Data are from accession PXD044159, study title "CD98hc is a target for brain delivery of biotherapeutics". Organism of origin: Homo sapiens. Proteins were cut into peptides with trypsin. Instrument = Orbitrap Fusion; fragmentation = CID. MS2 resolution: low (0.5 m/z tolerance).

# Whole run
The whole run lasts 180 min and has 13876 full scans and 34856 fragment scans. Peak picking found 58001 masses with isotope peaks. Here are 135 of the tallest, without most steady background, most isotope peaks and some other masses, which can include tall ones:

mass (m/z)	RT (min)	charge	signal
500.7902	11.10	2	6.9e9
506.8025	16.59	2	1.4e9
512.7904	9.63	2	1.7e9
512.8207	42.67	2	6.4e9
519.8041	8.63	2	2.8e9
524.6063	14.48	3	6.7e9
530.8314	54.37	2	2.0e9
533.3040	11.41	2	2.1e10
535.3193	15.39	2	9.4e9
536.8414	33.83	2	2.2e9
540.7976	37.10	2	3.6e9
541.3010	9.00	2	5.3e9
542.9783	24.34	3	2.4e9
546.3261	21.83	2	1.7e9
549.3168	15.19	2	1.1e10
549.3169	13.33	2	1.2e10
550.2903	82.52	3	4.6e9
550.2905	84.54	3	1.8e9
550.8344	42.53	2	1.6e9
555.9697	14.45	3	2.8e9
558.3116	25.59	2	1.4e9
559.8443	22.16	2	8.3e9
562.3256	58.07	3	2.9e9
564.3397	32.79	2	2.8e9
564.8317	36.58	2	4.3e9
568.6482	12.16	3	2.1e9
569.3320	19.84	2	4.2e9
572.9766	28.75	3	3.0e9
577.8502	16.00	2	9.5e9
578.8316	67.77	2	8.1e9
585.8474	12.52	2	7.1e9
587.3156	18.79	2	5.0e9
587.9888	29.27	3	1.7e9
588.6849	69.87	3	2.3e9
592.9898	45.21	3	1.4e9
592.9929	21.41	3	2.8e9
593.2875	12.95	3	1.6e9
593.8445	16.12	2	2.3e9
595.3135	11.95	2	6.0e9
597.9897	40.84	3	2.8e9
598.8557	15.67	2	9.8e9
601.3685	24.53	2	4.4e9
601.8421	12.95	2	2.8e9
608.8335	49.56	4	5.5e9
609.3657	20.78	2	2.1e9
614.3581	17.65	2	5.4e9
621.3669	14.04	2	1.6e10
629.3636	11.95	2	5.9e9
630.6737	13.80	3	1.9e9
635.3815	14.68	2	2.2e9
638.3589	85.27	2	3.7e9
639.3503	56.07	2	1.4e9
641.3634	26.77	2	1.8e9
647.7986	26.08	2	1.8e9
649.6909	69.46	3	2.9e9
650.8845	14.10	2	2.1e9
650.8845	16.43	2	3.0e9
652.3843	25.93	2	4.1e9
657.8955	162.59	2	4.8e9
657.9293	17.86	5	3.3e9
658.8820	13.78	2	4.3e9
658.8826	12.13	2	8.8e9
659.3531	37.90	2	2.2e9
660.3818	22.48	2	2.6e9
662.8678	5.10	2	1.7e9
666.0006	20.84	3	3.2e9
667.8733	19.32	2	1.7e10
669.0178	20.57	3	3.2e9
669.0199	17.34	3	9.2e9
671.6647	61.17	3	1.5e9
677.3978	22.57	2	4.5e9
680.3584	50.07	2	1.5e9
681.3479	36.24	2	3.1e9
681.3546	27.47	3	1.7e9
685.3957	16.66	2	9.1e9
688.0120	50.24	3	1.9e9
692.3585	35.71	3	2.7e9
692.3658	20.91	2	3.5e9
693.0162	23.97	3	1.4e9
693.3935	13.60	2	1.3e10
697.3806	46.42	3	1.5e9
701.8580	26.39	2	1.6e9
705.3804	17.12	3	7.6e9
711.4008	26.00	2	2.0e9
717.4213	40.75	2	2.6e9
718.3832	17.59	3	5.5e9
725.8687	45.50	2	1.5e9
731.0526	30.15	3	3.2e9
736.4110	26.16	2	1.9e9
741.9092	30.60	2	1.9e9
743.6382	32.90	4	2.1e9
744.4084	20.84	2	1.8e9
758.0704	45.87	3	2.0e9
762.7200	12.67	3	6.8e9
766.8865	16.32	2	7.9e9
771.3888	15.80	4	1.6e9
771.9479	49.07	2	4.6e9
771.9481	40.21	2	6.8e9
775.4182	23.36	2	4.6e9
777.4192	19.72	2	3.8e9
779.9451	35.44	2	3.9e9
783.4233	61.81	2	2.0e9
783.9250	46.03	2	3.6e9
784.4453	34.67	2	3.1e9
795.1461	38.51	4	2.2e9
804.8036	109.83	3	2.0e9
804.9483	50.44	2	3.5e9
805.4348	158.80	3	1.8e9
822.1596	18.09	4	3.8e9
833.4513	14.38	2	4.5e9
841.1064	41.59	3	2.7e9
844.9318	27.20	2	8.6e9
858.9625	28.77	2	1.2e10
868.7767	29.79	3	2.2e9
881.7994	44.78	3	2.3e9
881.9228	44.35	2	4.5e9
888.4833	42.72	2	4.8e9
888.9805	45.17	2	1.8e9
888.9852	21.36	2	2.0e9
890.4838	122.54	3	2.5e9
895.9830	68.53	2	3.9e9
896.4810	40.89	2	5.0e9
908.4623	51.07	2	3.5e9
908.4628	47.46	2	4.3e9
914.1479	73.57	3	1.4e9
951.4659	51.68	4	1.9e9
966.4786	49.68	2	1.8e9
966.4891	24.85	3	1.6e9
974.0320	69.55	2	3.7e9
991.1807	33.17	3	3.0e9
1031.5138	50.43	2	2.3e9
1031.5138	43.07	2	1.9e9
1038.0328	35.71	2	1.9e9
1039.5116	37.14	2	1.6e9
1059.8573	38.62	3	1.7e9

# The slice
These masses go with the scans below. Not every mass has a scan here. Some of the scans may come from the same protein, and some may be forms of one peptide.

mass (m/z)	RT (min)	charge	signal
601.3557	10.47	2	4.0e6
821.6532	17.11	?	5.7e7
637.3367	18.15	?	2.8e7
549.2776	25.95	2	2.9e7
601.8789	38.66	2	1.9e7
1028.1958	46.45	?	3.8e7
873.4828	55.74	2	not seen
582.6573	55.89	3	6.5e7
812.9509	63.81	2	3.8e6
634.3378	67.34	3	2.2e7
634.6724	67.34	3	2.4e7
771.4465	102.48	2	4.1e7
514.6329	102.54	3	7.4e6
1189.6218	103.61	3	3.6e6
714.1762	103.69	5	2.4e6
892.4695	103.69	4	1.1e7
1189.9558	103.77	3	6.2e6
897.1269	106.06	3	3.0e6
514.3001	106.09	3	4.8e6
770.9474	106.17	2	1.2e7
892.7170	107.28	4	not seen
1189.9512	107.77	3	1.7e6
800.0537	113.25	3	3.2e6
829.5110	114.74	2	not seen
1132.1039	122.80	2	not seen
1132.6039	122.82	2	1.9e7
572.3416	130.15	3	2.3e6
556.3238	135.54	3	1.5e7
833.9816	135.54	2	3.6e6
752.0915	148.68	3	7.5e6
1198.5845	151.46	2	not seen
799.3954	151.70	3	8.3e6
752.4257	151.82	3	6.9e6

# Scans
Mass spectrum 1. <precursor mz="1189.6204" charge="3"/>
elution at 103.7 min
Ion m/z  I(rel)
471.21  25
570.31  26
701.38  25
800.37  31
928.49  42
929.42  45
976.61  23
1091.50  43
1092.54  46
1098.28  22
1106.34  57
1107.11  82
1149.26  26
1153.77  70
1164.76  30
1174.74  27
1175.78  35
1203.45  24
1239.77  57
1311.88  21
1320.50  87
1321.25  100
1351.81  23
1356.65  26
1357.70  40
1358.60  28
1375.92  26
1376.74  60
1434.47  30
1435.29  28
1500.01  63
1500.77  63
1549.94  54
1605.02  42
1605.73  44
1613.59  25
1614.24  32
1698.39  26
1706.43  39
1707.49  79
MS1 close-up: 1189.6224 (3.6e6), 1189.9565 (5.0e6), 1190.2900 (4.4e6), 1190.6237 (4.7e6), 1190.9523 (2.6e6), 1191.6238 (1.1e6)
Peak annotations: b2 at 471.21 | b3 at 570.31 | b4 at 701.38 | b5 at 800.37 | b6 at 928.49 | y9 at 1091.50 | y19^2+ at 1106.34 | b19^2+ at 1174.74 | y23^2+ at 1320.50 | b10 at 1356.65 | y24-NH3^2+ at 1375.92
Rank 1: (tmt)-IQVMVQPSEDIVRPENGPEQPQAGSSTSK(tmt)
Chance of being right: 90%
Source protein: Sodium- and chloride-dependent GABA transporter 1 (SLC6A1, P30531)

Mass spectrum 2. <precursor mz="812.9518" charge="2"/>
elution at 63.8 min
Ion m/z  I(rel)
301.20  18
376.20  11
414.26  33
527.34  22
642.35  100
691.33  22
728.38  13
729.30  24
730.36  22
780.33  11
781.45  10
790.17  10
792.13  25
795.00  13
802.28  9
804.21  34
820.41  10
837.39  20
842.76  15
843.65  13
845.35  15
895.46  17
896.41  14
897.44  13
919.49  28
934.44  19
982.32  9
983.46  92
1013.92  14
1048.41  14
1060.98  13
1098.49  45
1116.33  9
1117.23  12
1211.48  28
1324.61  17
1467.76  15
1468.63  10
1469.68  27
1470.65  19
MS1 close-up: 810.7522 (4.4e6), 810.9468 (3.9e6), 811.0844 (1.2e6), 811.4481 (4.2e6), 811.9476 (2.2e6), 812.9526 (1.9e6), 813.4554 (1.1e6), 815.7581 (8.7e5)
Peak annotations: b1 at 301.20 | y1 at 376.20 | b2 at 414.26 | b3 at 527.34 | b4 at 642.35 | y4 at 691.33 | precursor-H2O^2+ at 804.21 | y5 at 820.41 | b6 at 934.44 | y6 at 983.46 | b7 at 1048.41 | y7 at 1098.49 | y8 at 1211.48 | y9 at 1324.61
Rank 1: (tmt)-ALIDYENSNK(tmt)
Chance of being right: 99%
Source protein: Sorting nexin-5 (SNX5, Q9Y5X3)

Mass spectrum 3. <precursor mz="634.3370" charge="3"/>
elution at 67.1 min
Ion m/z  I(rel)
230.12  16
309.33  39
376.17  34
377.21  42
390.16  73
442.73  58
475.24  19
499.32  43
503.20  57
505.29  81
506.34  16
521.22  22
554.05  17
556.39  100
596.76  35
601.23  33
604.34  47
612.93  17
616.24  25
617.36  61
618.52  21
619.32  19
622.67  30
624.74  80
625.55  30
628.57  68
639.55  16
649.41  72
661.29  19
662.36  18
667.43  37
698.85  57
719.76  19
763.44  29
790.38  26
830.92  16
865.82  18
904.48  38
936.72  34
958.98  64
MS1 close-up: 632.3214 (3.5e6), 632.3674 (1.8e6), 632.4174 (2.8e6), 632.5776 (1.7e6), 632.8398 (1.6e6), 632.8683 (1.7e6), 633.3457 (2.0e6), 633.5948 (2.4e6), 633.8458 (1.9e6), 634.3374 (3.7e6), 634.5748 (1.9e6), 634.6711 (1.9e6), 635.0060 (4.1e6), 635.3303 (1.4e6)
Peak annotations: y1 at 376.17 | b4^2+ at 377.21 | b5^2+ at 442.73 | b6^2+ at 499.32 | y2 at 505.29 | y2 M+1 at 506.34 | b7^2+ at 556.39 | y3 at 604.34 | b3 at 616.24 | precursor-H2O^3+ at 628.57 | b8^2+ at 649.41 | b9^2+ at 698.85 | b10^2+ at 763.44 | y4 at 790.38 | y5 at 904.48
Rank 1: (tmt)-EQEHMINWVEK(tmt)
Chance of being right: 99%
Source protein: ATP synthase peripheral stalk subunit b, mitochondrial (ATP5PB, P24539)

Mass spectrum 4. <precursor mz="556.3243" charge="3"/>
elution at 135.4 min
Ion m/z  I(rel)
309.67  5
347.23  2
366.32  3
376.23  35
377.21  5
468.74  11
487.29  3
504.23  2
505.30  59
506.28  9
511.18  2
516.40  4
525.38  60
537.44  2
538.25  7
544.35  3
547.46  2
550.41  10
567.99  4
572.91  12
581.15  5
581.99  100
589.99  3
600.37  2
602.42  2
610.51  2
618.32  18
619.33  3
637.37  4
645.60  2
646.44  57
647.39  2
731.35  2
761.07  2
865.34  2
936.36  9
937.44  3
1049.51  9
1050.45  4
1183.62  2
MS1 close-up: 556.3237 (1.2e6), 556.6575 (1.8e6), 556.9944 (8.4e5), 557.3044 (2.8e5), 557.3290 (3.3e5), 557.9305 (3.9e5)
Peak annotations: y3^2+ at 309.67 | y4^2+ at 366.32 | y1 at 376.23 | y1 M+1 at 377.21 | b9^2+ at 468.74 | y2-H2O at 487.29 | y2 at 505.30 | y2 M+1 at 506.28 | b10-H2O^2+ at 516.40 | b10^2+ at 525.38 | precursor-H2O^3+ at 550.41 | b11-H2O^2+ at 572.91 | b11^2+ at 581.99 | y3 at 618.32 | y3 M+1 at 619.33 | b12-H2O^2+ at 637.37 | b12^2+ at 646.44 | b8 at 865.34 | b9 at 936.36 | b9 M+1 at 937.44 | b10 at 1049.51 | b10 M+1 at 1050.45
Rank 1: EGHVETVLALLEK(tmt)
Chance of being right: 90%
Source protein: Ankyrin-1 (ANK1, P16157)

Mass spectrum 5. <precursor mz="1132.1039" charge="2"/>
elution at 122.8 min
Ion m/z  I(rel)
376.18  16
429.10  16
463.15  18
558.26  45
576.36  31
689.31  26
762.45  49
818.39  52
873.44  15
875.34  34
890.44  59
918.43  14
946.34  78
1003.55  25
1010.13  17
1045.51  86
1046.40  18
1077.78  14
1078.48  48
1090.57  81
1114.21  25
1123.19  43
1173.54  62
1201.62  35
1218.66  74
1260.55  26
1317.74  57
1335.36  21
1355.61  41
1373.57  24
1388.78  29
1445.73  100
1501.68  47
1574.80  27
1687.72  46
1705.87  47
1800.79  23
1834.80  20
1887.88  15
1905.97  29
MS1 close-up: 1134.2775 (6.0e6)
Peak annotations: y1 at 376.18 | b2 at 429.10 | y2 at 463.15 | b3 at 558.26 | y3 at 576.36 | b4 at 689.31 | y5 at 762.45 | b5 at 818.39 | y6-NH3 at 873.44 | b6 at 875.34 | y6 at 890.44 | a7 at 918.43 | b7 at 946.34 | y7 at 1003.55 | b8 at 1045.51 | b8 M+1 at 1046.40 | y8 at 1090.57 | precursor-H2O^2+ at 1123.19 | b9 at 1173.54 | y9-NH3 at 1201.62 | y9 at 1218.66 | b10 at 1260.55 | y10 at 1317.74 | b11-H2O at 1355.61 | b11 at 1373.57 | y11 at 1388.78 | y12 at 1445.73 | b12 at 1501.68 | y13 at 1574.80 | b14 at 1687.72 | y14 at 1705.87 | b15 at 1800.79 | y15 at 1834.80 | b16 at 1887.88 | y16 at 1905.97
Rank 1: (tmt)-QAEMEGAVQSIQGELSK(tmt)
Chance of being right: 99%
Source protein: Caveolae-associated protein 1 (CAVIN1, Q6NZI2)

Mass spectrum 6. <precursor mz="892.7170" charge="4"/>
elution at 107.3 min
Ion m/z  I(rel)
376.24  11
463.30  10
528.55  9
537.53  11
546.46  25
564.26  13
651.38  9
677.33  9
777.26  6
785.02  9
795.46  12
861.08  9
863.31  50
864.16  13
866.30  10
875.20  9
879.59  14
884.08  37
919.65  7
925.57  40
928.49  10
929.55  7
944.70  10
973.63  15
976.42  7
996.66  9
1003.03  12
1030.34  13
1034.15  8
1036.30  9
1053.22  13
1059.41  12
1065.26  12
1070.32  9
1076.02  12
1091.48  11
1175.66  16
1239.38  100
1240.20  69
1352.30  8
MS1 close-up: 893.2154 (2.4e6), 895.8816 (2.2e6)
Peak annotations: y1 at 376.24 | y2 at 463.30 | y9^2+ at 546.46 | y3 at 564.26 | y4 at 651.38 | y6-H2O at 777.26 | b12^2+ at 785.02 | y6 at 795.46 | b13^2+ at 863.31 | y7 at 866.30 | b6 at 928.49 | b6 M+1 at 929.55 | b17-H2O^2+ at 1053.22 | y28^3+ at 1076.02 | y9 at 1091.48 | b20^2+ at 1239.38
Rank 1: (tmt)-IQVMVQPSEDIVRPEN(deam)GPEQPQAGSSTSK(tmt)
Chance of being right: 30%
Other possibilities: (tmt)-IQVMVQPSEDIVR(cit)PENGPEQPQAGSSTSK(tmt) (15%); (tmt)-IQVMVQ(deam)PSEDIVRPENGPEQPQAGSSTSK(tmt) (10%); (tmt)-IQ(deam)VMVQPSEDIVRPENGPEQPQAGSSTSK(tmt) (10%); something unlisted (35%)
Source protein: Sodium- and chloride-dependent GABA transporter 1 (SLC6A1, P30531), if the peptide is right

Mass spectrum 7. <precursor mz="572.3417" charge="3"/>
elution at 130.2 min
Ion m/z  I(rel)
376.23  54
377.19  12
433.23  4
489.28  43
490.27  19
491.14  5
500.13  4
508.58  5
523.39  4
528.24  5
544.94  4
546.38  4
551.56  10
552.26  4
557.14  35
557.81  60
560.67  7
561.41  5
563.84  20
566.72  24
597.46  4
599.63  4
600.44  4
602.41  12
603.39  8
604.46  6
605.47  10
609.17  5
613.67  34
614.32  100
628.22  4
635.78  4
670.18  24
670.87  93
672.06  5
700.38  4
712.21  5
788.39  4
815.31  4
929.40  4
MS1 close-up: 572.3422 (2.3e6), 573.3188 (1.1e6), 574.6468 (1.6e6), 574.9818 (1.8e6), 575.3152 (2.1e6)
Peak annotations: y1 at 376.23 | y1 M+1 at 377.19 | y2 at 489.28 | y2 M+1 at 490.27 | b8^2+ at 557.14 | precursor-H2O^3+ at 566.72 | y3 at 602.41 | b9^2+ at 614.32 | b10^2+ at 670.87 | b5 at 815.31
Rank 1: (tmt)-QENDVINAILK(tmt)
Chance of being right: 98%
Source protein: Ral GTPase-activating protein subunit alpha-1 (RALGAPA1, Q6GYQ0)

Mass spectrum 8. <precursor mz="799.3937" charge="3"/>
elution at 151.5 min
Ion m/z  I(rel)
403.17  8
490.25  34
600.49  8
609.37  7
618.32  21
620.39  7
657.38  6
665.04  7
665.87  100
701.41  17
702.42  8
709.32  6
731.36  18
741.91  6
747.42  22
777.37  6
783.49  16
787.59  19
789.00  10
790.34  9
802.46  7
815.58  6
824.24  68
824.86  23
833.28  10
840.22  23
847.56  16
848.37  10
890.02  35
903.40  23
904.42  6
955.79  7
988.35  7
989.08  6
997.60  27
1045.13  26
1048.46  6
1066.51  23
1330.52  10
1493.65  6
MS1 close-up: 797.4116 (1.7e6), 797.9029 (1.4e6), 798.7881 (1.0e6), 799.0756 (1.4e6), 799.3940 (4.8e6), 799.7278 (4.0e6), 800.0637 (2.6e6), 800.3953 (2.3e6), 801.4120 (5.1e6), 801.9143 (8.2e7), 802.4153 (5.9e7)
Peak annotations: y3 at 403.17 | y4 at 490.25 | b9^2+ at 609.37 | y5 at 618.32 | b10^2+ at 665.87 | a5 at 701.41 | y6 at 731.36 | b11^2+ at 747.42 | y13^2+ at 777.37 | b12-H2O^2+ at 789.00 | y7 at 802.46 | b13-H2O^2+ at 824.24 | b13^2+ at 833.28 | b14^2+ at 890.02 | y8 at 903.40 | y8 M+1 at 904.42 | b16-H2O^2+ at 988.35 | b16^2+ at 997.60 | b17-H2O^2+ at 1045.13 | y9-H2O at 1048.46 | y9 at 1066.51 | b10 at 1330.52 | b11 at 1493.65
Rank 1: (tmt)-EGQNANMENLYTALQSIDR
Chance of being right: 90%
Source protein: Ankyrin-1 (ANK1, P16157)

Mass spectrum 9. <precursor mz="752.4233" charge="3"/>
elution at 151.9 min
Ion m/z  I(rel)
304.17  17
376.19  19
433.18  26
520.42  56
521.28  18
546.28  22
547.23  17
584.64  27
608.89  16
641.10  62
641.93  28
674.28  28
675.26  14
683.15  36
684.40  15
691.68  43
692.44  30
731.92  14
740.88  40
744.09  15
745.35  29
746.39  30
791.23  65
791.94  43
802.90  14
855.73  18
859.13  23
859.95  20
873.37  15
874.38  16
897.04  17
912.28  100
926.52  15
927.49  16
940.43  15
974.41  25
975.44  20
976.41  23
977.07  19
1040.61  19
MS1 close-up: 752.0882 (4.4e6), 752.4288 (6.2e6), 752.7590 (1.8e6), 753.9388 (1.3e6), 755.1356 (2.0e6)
Peak annotations: y2 at 304.17 | y3 at 433.18 | b8^2+ at 520.42 | y4 at 546.28 | b9^2+ at 584.64 | y10^2+ at 608.89 | b10^2+ at 641.10 | y5 at 674.28 | y5 M+1 at 675.26 | b11^2+ at 691.68 | y6 at 745.35 | precursor-H2O^3+ at 746.39 | b13^2+ at 791.23 | b14^2+ at 855.73 | y7 at 874.38 | b15^2+ at 912.28 | b7 at 926.52 | y8 at 975.44 | b16^2+ at 976.41
Rank 1: (tmt)-IIGAVDQIQLTQ(deam)AQLEER
Chance of being right: 10%
Other possibilities: (tmt)-IIGAVDQIQLTQAQ(deam)LEER (10%); (tmt)-IIGAVDQ(deam)IQLTQAQLEER (10%); (tmt)-IIGAVDQIQ(deam)LTQAQLEER (5%); something unlisted (65%)
Source protein: Caveolae-associated protein 1 (CAVIN1, Q6NZI2), if the peptide is right

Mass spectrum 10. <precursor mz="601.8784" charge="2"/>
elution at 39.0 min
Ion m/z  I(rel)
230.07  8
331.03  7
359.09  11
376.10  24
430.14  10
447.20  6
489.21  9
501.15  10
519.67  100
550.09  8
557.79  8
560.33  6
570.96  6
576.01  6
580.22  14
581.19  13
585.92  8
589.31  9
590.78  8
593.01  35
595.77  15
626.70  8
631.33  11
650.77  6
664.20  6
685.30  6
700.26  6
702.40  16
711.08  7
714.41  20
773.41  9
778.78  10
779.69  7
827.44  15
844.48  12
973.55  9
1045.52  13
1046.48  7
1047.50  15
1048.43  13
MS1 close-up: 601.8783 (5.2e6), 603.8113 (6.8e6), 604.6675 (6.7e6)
Peak annotations: a1 at 331.03 | b1 at 359.09 | y1 at 376.10 | b2 at 430.14 | y2 at 489.21 | b3 at 501.15 | y3 at 560.33 | precursor-H2O^2+ at 593.01 | y4 at 631.33 | y5-NH3 at 685.30 | y5 at 702.40 | b6 at 714.41 | y6 at 773.41 | b7 or y7-NH3 at 827.44 | y7 at 844.48
Rank 1: (tmt)-EAAAAALK(tmt)
Chance of being right: 95%
Source protein: NAD(P)H dehydrogenase [quinone] 1 (NQO1, P15559)

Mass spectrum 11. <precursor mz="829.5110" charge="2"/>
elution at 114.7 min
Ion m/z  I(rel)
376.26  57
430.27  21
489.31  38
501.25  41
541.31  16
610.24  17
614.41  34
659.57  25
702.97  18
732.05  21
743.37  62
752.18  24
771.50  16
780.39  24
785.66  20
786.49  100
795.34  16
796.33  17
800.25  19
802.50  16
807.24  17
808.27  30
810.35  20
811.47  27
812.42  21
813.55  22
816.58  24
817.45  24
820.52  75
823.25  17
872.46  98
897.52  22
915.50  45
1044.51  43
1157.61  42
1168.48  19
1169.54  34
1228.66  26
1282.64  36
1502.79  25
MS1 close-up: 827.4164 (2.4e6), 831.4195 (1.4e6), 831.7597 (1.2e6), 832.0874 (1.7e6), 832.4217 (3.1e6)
Peak annotations: y1 at 376.26 | b2 at 430.27 | y2 at 489.31 | b3 at 501.25 | b4 at 614.41 | b5 at 743.37 | y5 at 786.49 | precursor-H2O^2+ at 820.52 | b6 at 872.46 | y6-H2O at 897.52 | y6 at 915.50 | y7 at 1044.51 | y8 at 1157.61 | b9 at 1169.54 | y9 at 1228.66 | b10 at 1282.64
Rank 1: (tmt)-SLALEEPTVIK(tmt)
Chance of being right: 99%
Source protein: Sorting nexin-5 (SNX5, Q9Y5X3)

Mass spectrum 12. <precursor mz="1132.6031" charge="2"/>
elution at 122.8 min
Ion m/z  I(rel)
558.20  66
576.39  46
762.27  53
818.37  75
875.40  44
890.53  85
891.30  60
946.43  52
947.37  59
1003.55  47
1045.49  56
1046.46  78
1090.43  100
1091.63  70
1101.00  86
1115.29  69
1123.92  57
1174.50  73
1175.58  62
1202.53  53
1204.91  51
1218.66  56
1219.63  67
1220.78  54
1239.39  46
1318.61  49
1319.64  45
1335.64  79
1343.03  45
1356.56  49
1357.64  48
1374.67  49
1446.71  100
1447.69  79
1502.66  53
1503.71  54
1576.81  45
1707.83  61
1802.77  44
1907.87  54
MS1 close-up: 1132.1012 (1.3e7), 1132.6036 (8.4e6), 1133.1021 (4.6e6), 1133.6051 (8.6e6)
Against scan 5, this peptide measures about 1.00 Da heavier. Shared peaks include that scan's b6, b7, b8, y3, y5, y6, y7 and y8.
Peak annotations: b3 at 558.20 | y3 at 576.39 | y5 at 762.27 | b5 at 818.37 | b6 at 875.40 | y6 at 890.53 | b7 at 946.43 | y7 at 1003.55 | b8 at 1045.49 | y8 at 1090.43 | precursor-H2O^2+ at 1123.92 | b9 at 1174.50 | b9 M+1 at 1175.58 | y9 at 1219.63 | y9 M+1 at 1220.78 | y10 at 1318.61 | y10 M+1 at 1319.64 | b11-H2O at 1356.56 | b11-H2O M+1 at 1357.64 | b11 at 1374.67 | y12 at 1446.71 | y12 M+1 at 1447.69 | b12 at 1502.66 | b12 M+1 at 1503.71
Rank 1: (tmt)-QAEMEGAVQ(deam)SIQGELSK(tmt)
Chance of being right: 85%
Other possibilities: something unlisted (15%)
Source protein: Caveolae-associated protein 1 (CAVIN1, Q6NZI2)

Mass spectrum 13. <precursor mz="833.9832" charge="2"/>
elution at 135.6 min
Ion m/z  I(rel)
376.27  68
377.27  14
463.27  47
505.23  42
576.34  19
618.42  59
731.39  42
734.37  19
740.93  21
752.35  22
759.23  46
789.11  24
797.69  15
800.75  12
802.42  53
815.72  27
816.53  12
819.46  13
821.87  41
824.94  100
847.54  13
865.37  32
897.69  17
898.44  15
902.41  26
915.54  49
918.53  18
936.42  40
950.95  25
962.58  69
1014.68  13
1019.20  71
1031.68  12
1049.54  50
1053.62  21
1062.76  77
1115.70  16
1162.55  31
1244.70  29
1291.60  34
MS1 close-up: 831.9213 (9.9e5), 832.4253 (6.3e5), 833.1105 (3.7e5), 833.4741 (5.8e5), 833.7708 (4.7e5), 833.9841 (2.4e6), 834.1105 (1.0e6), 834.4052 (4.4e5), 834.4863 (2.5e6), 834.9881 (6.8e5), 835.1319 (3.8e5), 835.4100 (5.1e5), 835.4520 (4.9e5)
Same neutral mass as scan 4, at another charge and at about the same time. Shared peaks include scan 4's b8, b9, b10, y1, y2 and y3.
Peak annotations: y1 at 376.27 | y1 M+1 at 377.27 | y2 at 505.23 | y3 at 618.42 | y4 at 731.39 | b7-H2O at 734.37 | y11^2+ at 740.93 | b7 at 752.35 | y5 at 802.42 | precursor-H2O^2+ at 824.94 | b8 at 865.37 | y6-NH3 at 898.44 | y6 at 915.54 | b9 at 936.42 | y7 at 1014.68 | b10 at 1049.54 | y8 at 1115.70 | b11 at 1162.55 | y9 at 1244.70 | b12 at 1291.60
Rank 1: EGHVETVLALLEK(tmt)
Chance of being right: 99%
Source protein: Ankyrin-1 (ANK1, P16157)

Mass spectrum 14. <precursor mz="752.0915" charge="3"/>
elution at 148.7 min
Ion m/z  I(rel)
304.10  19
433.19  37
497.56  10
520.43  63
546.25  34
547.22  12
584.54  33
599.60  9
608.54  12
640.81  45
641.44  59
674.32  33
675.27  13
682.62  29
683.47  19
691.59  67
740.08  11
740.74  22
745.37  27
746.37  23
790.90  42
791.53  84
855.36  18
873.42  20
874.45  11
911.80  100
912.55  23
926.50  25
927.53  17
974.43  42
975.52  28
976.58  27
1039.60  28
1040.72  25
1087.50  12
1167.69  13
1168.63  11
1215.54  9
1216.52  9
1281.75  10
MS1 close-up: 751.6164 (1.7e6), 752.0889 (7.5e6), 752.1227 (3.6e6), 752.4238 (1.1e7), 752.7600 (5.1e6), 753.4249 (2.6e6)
Peak annotations: y2 at 304.10 | y3 at 433.19 | b8^2+ at 520.43 | y4 at 546.25 | y4 M+1 at 547.22 | b9^2+ at 584.54 | y10^2+ at 608.54 | b10^2+ at 640.81 | y5 at 674.32 | y5 M+1 at 675.27 | b11-H2O^2+ at 682.62 | b11^2+ at 691.59 | y6 at 745.37 | b13^2+ at 790.90 | y7-H2O or b14^2+ at 855.36 | y7 at 873.42 | y7 M+1 at 874.45 | b15^2+ at 911.80 | b7 at 926.50 | b7 M+1 at 927.53 | y8 at 974.43 | y8 M+1 at 975.52 | b8 at 1039.60 | y9 at 1087.50 | b9 at 1167.69 | b9 M+1 at 1168.63 | y10 at 1215.54
Rank 1: (tmt)-IIGAVDQIQLTQAQLEER
Chance of being right: 99%
Source protein: Caveolae-associated protein 1 (CAVIN1, Q6NZI2)

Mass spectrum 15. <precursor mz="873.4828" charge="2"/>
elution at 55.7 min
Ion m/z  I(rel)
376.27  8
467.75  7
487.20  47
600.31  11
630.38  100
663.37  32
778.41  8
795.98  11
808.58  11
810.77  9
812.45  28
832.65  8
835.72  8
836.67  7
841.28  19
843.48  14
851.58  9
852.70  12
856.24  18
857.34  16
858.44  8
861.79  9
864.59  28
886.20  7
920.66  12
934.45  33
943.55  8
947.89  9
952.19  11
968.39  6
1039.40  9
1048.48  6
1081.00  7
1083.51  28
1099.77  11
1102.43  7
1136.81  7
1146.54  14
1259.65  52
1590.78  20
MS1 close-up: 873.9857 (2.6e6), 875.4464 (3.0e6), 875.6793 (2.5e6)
Peak annotations: y1 at 376.27 | y5^2+ at 467.75 | b3 at 487.20 | b4 at 600.31 | y8^2+ at 630.38 | y3 at 663.37 | y4 at 778.41 | b6 at 812.45 | precursor-H2O^2+ at 864.59 | y5 at 934.45 | b7 at 968.39 | b8 at 1083.51 | y7 at 1146.54 | y8 at 1259.65
Rank 1: (tmt)-AADLPDRDTWK(tmt)
Chance of being right: 99%
Source protein: Sodium- and chloride-dependent GABA transporter 1 (SLC6A1, P30531)

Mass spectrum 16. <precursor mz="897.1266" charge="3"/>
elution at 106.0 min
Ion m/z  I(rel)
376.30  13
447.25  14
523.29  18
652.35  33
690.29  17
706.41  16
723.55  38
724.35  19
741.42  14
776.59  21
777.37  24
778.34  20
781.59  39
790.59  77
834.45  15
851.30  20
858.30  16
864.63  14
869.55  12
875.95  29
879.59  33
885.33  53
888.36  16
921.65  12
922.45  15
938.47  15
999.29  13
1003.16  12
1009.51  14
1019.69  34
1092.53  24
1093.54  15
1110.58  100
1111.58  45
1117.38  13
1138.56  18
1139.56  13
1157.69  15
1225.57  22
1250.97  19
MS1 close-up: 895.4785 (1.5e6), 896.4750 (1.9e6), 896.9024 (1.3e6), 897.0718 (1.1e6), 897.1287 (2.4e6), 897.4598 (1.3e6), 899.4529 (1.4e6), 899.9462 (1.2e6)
Peak annotations: y1 at 376.30 | y2 at 523.29 | y3 at 652.35 | b4 at 706.41 | y4 at 723.55 | b13^2+ at 776.59 | y13-H2O^2+ at 781.59 | y13^2+ at 790.59 | y5-NH3 at 834.45 | y5 at 851.30 | b6 at 922.45 | b7 at 1009.51 | b18^2+ at 1019.69 | b8-H2O at 1092.53 | b8-H2O M+1 at 1093.54 | b8 at 1110.58 | b8 M+1 at 1111.58 | y8 at 1138.56 | y8 M+1 at 1139.56 | b20^2+ at 1157.69 | y9 at 1225.57
Rank 1: (tmt)-YSILSESTPGSLSGTEQAEM(ox)K(tmt)
Chance of being right: 99%
Source protein: Ankyrin-1 (ANK1, P16157)

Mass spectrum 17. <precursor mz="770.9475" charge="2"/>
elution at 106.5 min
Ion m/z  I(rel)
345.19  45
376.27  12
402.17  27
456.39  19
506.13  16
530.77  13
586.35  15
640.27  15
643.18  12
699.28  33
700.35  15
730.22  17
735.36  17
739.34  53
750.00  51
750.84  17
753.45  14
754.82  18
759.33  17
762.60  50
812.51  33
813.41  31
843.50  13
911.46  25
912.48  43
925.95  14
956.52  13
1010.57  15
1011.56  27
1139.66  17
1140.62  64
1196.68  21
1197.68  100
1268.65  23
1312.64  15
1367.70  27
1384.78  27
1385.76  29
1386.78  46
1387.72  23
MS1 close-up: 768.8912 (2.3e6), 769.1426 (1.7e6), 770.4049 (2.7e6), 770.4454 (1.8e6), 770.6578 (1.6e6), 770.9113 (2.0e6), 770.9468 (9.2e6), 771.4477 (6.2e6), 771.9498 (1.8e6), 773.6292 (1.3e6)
Peak annotations: b1 at 345.19 | b2 or y3 at 402.17 | b4 at 586.35 | b5 at 699.28 | b5 M+1 at 700.35 | b6 at 812.51 | b7 at 911.46 | b8 at 1010.57 | y10 or b9 at 1139.66 | y11 at 1196.68
Rank 1: (tmt)-DGPSLLVVEQVR
Chance of being right: 99%
Source protein: Leucine-rich repeat-containing protein 47 (LRRC47, Q8N1G4)

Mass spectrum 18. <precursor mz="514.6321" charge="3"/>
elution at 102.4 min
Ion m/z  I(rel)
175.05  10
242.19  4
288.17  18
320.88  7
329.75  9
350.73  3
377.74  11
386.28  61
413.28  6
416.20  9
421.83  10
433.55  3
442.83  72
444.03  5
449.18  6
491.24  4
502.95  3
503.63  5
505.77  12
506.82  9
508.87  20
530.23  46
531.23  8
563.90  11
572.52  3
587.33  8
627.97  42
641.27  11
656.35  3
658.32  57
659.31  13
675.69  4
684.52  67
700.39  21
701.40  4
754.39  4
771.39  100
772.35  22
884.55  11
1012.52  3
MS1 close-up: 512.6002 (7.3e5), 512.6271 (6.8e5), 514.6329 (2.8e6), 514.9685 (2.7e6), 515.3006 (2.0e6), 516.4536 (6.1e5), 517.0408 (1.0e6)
Peak annotations: y1 at 175.05 | y2 at 288.17 | y5^2+ at 329.75 | y6^2+ or b5^2+ at 386.28 | y3 at 416.20 | y7^2+ at 421.83 | b6^2+ at 442.83 | precursor-H2O^3+ at 508.87 | y4 at 530.23 | y4 M+1 at 531.23 | b8^2+ at 563.90 | b3 at 587.33 | b9^2+ at 627.97 | y5-NH3 at 641.27 | y5 at 658.32 | y5 M+1 at 659.31 | b10^2+ at 684.52 | b4 at 700.39 | b4 M+1 at 701.40 | y6-NH3 at 754.39 | y6 or b5 at 771.39 | b6 at 884.55 | b7 at 1012.52
Rank 1: (tmt)-IEDLALQNQIR
Chance of being right: 99%
Source protein: Arf-GAP with GTPase, ANK repeat and PH domain-containing protein 3 (AGAP3, Q96P47)

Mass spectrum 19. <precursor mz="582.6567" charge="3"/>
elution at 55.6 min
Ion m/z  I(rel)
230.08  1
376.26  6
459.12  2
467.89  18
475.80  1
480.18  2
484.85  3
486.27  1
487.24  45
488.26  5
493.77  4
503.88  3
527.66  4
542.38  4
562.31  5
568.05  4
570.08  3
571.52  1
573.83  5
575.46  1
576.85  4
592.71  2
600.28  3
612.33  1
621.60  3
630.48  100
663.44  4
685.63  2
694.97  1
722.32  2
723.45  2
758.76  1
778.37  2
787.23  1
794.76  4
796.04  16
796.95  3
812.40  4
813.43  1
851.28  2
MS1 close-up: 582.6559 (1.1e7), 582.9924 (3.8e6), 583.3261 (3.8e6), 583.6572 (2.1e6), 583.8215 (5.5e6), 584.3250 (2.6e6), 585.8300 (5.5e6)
The same neutral mass as scan 15, in a different charge state and at about the same time. Shared peaks include scan 15's b3, b4, b6, y1, y3, y5^2+ and y8^2+.
Peak annotations: y1 at 376.26 | y5^2+ at 467.89 | b7^2+ at 484.85 | b3 at 487.24 | b3 M+1 at 488.26 | b8^2+ at 542.38 | y2 at 562.31 | y7^2+ at 573.83 | b4 at 600.28 | y8^2+ at 630.48 | y3 at 663.44 | b6 at 812.40 | b6 M+1 at 813.43
Rank 1: (tmt)-AADLPDRDTWK(tmt)
Chance of being right: 99%
Source protein: Sodium- and chloride-dependent GABA transporter 1 (SLC6A1, P30531)

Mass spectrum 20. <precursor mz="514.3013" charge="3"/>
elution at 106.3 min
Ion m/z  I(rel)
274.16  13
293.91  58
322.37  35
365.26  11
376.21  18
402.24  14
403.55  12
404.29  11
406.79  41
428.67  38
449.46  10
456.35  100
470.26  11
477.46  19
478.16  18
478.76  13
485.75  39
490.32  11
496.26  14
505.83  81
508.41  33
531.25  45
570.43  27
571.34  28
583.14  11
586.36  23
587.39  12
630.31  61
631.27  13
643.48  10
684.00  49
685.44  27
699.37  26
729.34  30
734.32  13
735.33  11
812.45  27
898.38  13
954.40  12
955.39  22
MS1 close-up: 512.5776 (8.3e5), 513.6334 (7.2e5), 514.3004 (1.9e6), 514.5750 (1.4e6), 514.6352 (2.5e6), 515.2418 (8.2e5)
Same neutral mass as scan 17, in a different charge state and at about the same time. Recurring here: scan 17's b4, b5 and b6.
Peak annotations: y2 at 274.16 | y6^2+ at 365.26 | y3 or b2 at 402.24 | b6^2+ at 406.79 | b7^2+ at 456.35 | y8^2+ at 478.16 | b8^2+ at 505.83 | precursor-H2O^3+ at 508.41 | y4 at 531.25 | b9^2+ or y10^2+ at 570.43 | b4 at 586.36 | y5 at 630.31 | y5 M+1 at 631.27 | b11^2+ at 684.00 | b5 at 699.37 | y6 at 729.34 | b6 at 812.45
Rank 1: (tmt)-DGPSLLVVEQVR
Chance of being right: 99%
Source protein: Leucine-rich repeat-containing protein 47 (LRRC47, Q8N1G4)

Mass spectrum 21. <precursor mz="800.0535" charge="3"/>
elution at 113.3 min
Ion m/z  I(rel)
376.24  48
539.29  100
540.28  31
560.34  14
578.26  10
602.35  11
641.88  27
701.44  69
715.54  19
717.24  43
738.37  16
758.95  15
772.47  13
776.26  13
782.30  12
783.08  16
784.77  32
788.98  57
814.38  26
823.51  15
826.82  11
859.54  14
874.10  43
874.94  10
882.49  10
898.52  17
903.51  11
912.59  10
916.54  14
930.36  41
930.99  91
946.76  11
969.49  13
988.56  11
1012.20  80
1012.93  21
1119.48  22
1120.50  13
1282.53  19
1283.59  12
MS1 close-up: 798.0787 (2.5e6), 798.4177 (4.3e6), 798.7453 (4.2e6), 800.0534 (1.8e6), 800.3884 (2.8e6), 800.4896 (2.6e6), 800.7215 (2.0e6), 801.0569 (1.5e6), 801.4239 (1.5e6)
Peak annotations: y1 at 376.24 | y2 at 539.29 | y2 M+1 at 540.28 | b8^2+ or a3 at 560.34 | b9^2+ at 641.88 | b10^2+ at 715.54 | b11^2+ at 758.95 | b13^2+ at 874.10 | y5 at 882.49 | b14^2+ at 930.36 | y6 at 969.49 | b15^2+ at 1012.20 | b8 at 1119.48 | b8 M+1 at 1120.50 | b9 at 1282.53 | b9 M+1 at 1283.59
Rank 1: (tmt)-MVQC(cam)NEGAYFSDDIYK(tmt)
Chance of being right: 90%
Source protein: GTPase IMAP family member 7 (GIMAP7, Q8NHV1)

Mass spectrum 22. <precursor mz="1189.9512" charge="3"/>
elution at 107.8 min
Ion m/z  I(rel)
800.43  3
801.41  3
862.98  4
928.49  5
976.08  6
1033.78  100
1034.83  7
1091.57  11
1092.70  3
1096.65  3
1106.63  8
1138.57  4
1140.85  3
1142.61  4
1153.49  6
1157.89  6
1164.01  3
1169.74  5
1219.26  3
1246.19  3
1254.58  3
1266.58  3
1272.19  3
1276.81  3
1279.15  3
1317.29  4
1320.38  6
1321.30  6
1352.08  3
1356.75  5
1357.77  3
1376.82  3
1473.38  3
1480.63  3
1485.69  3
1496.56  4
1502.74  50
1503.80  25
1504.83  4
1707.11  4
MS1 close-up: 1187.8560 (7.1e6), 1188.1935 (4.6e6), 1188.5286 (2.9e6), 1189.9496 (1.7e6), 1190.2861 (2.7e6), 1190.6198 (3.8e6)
Relative to scan 1, the neutral mass is about 0.99 Da heavier. Shared peaks include scan 1's b5, b6, b10, y9 and y19^2+.
Peak annotations: b5 at 800.43 | b13^2+ at 862.98 | b6 at 928.49 | b15^2+ at 976.08 | b16^2+ at 1033.78 | y9 at 1091.57 | y9 M+1 at 1092.70 | y19^2+ at 1106.63 | y20^2+ at 1164.01 | y22^2+ at 1272.19 | b10 at 1356.75 | b10 M+1 at 1357.77 | y13-NH3 at 1485.69 | y13 at 1502.74 | y13 M+1 at 1503.80
Rank 1: (tmt)-IQVMVQPSEDIVRPEN(deam)GPEQPQAGSSTSK(tmt)
Chance of being right: 75%
Other possibilities: something unlisted (25%)
Source protein: Sodium- and chloride-dependent GABA transporter 1 (SLC6A1, P30531), if the peptide is right

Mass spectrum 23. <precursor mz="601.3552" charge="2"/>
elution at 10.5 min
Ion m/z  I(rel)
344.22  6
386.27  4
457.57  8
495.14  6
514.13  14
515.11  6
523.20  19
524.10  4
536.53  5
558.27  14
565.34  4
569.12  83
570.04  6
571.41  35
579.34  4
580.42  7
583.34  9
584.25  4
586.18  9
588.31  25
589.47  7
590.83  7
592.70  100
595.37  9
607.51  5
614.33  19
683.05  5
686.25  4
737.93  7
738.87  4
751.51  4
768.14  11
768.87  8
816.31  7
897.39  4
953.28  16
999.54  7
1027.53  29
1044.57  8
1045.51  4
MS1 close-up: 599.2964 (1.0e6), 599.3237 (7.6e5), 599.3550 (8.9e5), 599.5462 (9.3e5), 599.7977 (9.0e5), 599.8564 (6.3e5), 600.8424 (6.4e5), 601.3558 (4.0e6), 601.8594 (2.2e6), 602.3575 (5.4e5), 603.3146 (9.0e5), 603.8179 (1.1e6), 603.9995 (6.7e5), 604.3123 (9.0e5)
Peak annotations: b1 at 386.27 | a3 at 586.18 | y4 at 588.31 | y4 M+1 at 589.47 | precursor-H2O^2+ at 592.70 | b3 at 614.33 | b4 at 751.51 | y6 at 816.31 | b5-NH3 at 897.39 | a6 at 999.54 | b6 at 1027.53
Rank 1: (tmt)-RVEHYIR
Chance of being right: 95%
Source protein: Hyaluronidase-2 (HYAL2, Q12891)

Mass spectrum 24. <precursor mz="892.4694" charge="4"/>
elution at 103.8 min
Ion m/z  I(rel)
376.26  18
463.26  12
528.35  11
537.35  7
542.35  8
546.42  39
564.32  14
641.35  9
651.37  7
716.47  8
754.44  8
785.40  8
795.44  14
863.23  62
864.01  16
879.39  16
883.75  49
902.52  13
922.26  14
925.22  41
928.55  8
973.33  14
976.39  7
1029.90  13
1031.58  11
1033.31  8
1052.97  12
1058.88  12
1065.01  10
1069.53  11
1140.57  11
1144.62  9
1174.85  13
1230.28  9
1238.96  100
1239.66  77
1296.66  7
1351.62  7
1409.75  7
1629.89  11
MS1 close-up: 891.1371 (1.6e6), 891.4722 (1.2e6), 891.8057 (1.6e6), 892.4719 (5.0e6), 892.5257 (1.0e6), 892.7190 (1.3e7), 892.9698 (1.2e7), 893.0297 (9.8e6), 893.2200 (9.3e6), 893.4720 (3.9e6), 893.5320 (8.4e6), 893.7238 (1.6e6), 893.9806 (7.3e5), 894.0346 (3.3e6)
Peak annotations: y1 at 376.26 | y2 at 463.26 | y9-H2O^2+ at 537.35 | a3 at 542.35 | y9^2+ at 546.42 | y3 at 564.32 | y4 at 651.37 | y6 at 795.44 | b13^2+ at 863.23 | b14-H2O^2+ at 902.52 | y16^2+ at 922.26 | b6 at 928.55 | b16^2+ at 1033.31 | b17-H2O^2+ or b17-NH3^2+ at 1052.97 | b19^2+ at 1174.85 | b20^2+ at 1238.96 | b22^2+ at 1351.62
Rank 1: (tmt)-IQVMVQPSEDIVRPENGPEQPQAGSSTSK(tmt)
Chance of being right: 90%
Source protein: Sodium- and chloride-dependent GABA transporter 1 (SLC6A1, P30531)

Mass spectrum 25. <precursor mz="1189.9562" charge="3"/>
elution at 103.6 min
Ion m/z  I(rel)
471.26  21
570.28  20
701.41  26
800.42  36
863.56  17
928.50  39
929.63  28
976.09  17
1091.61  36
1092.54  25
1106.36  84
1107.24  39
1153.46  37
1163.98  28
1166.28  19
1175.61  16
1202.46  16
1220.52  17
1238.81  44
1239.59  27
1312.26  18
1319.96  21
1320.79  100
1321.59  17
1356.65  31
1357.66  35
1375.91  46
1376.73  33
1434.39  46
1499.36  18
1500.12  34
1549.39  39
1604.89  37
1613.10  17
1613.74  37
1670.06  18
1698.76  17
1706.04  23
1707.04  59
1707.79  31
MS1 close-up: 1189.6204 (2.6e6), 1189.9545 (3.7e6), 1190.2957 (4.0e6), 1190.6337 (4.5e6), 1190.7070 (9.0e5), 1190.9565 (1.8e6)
Peak annotations: b2 at 471.26 | b3 at 570.28 | b4 at 701.41 | b5 at 800.42 | b6 at 928.50 | b6 M+1 at 929.63 | b15^2+ at 976.09 | y9 at 1091.61 | y9 M+1 at 1092.54 | y19^2+ at 1106.36 | y20^2+ at 1163.98 | b20^2+ at 1238.81 | y23^2+ at 1319.96 | b10 at 1356.65 | y26^2+ at 1499.36 | y28^2+ at 1613.10
Rank 1: (tmt)-IQVMVQPSEDIVRPENGPEQPQAGSSTSK(tmt) as its M+1 isotope
Chance of being right: 45%
Other possibilities: (tmt)-IQVMVQPSEDIVRPEN(deam)GPEQPQAGSSTSK(tmt) (20%); (tmt)-IQVMVQPSEDIVRPENGPEQ(deam)PQAGSSTSK(tmt) (15%); something unlisted (20%)
Source protein: Sodium- and chloride-dependent GABA transporter 1 (SLC6A1, P30531)

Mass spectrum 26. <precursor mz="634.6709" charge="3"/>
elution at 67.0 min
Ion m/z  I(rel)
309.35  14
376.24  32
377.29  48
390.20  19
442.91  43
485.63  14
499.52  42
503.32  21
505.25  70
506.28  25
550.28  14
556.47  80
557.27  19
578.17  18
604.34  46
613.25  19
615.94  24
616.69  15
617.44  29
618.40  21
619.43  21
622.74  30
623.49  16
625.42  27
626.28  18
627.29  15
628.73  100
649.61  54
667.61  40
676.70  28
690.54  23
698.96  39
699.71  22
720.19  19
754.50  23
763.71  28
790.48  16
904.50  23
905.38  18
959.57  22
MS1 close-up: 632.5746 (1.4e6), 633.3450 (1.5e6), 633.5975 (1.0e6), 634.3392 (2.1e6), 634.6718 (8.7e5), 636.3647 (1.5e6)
Peak annotations: y1 at 376.24 | b4^2+ at 377.29 | b5^2+ at 442.91 | b6^2+ at 499.52 | y2 at 505.25 | y2 M+1 at 506.28 | b7^2+ at 556.47 | y3 at 604.34 | b8^2+ at 649.61 | b9^2+ at 698.96 | b10-H2O^2+ at 754.50 | y4 at 790.48 | y5 at 904.50
Rank 1: (tmt)-EQEHMINWVEK(tmt) as its M+1 isotope
Chance of being right: 90%
Source protein: ATP synthase peripheral stalk subunit b, mitochondrial (ATP5PB, P24539)

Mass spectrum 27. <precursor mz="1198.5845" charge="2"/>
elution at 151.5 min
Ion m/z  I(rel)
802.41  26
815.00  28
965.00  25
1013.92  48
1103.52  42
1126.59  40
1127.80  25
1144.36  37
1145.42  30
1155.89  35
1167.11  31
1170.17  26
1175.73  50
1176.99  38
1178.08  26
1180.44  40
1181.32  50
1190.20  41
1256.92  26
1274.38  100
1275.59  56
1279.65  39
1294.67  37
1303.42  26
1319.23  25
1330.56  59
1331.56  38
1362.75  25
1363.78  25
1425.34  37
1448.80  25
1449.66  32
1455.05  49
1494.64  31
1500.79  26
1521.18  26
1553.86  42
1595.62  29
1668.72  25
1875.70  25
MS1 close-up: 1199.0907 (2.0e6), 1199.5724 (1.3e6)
Peak annotations: y7 at 802.41 | b8 at 1103.52 | b10 at 1330.56 | b10 M+1 at 1331.56 | y13 at 1553.86
Rank 1: (tmt)-EGQNANMENLYTALQSIDR
Chance of being right: 60%
Other possibilities: something unlisted (40%)
Source protein: Ankyrin-1 (ANK1, P16157), if the peptide is right

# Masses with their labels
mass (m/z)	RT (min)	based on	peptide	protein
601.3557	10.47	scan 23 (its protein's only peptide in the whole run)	(tmt)-RVEHYIR	HYAL2 (rests on one peptide)
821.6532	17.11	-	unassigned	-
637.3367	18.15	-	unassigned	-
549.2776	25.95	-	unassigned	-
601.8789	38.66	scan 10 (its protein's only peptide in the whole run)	(tmt)-EAAAAALK(tmt)	NQO1 (rests on one peptide)
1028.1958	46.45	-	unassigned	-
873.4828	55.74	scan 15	(tmt)-AADLPDRDTWK(tmt)	SLC6A1
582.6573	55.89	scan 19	(tmt)-AADLPDRDTWK(tmt)	SLC6A1
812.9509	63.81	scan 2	(tmt)-ALIDYENSNK(tmt)	SNX5
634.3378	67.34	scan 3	(tmt)-EQEHMINWVEK(tmt)	ATP5PB
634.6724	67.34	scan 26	(tmt)-EQEHMINWVEK(tmt) as its M+1 isotope	ATP5PB
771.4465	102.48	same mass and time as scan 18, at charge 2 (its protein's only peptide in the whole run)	(tmt)-IEDLALQNQIR	AGAP3 (rests on one peptide)
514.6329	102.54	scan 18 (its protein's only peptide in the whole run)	(tmt)-IEDLALQNQIR	AGAP3 (rests on one peptide)
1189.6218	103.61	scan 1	(tmt)-IQVMVQPSEDIVRPENGPEQPQAGSSTSK(tmt)	SLC6A1
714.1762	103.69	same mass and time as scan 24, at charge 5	(tmt)-IQVMVQPSEDIVRPENGPEQPQAGSSTSK(tmt)	SLC6A1
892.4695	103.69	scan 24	(tmt)-IQVMVQPSEDIVRPENGPEQPQAGSSTSK(tmt)	SLC6A1
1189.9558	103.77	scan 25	(tmt)-IQVMVQPSEDIVRPENGPEQPQAGSSTSK(tmt) as its M+1 isotope (modification uncertain)	SLC6A1
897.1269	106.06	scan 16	(tmt)-YSILSESTPGSLSGTEQAEM(ox)K(tmt)	ANK1
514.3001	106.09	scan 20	(tmt)-DGPSLLVVEQVR	LRRC47
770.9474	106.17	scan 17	(tmt)-DGPSLLVVEQVR	LRRC47
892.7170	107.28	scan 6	(tmt)-IQVMVQPSEDIVRPEN(deam)GPEQPQAGSSTSK(tmt) (only a guess)	SLC6A1, if the peptide is right
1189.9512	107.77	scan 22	(tmt)-IQVMVQPSEDIVRPEN(deam)GPEQPQAGSSTSK(tmt) (uncertain)	SLC6A1, if the peptide is right
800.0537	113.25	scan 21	(tmt)-MVQC(cam)NEGAYFSDDIYK(tmt)	GIMAP7
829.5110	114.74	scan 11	(tmt)-SLALEEPTVIK(tmt)	SNX5
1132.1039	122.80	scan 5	(tmt)-QAEMEGAVQSIQGELSK(tmt)	CAVIN1
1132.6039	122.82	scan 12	(tmt)-QAEMEGAVQ(deam)SIQGELSK(tmt)	CAVIN1
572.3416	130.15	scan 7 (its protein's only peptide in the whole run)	(tmt)-QENDVINAILK(tmt)	RALGAPA1 (rests on one peptide)
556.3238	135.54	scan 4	EGHVETVLALLEK(tmt)	ANK1
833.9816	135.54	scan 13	EGHVETVLALLEK(tmt)	ANK1
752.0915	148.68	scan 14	(tmt)-IIGAVDQIQLTQAQLEER	CAVIN1
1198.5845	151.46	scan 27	(tmt)-EGQNANMENLYTALQSIDR (uncertain)	ANK1, if the peptide is right
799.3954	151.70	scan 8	(tmt)-EGQNANMENLYTALQSIDR	ANK1
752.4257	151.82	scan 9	(tmt)-IIGAVDQIQLTQ(deam)AQLEER (only a guess)	CAVIN1, if the peptide is right

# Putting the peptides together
- Scans 1, 15, 19, 24 and 25: 2 peptides of Sodium- and chloride-dependent GABA transporter 1 (SLC6A1, P30531). These scans cover residues 38-48 and 567-595 of its 599 residues. Scans 6 and 22 may belong here too.
- Scans 2 and 11: 2 peptides of Sorting nexin-5 (SNX5, Q9Y5X3). These scans cover residues 253-263 and 315-324 of its 404 residues.
- Scans 4, 8, 13 and 16: 3 peptides of Ankyrin-1 (ANK1, P16157). These scans cover residues 513-525, 1386-1406 and 1458-1476 of its 1881 residues. Scan 27 may belong here too.
- Scans 5, 12 and 14: 2 peptides of Caveolae-associated protein 1 (CAVIN1, Q6NZI2). These scans cover residues 61-95 of its 390 residues. Scan 9 may belong here too.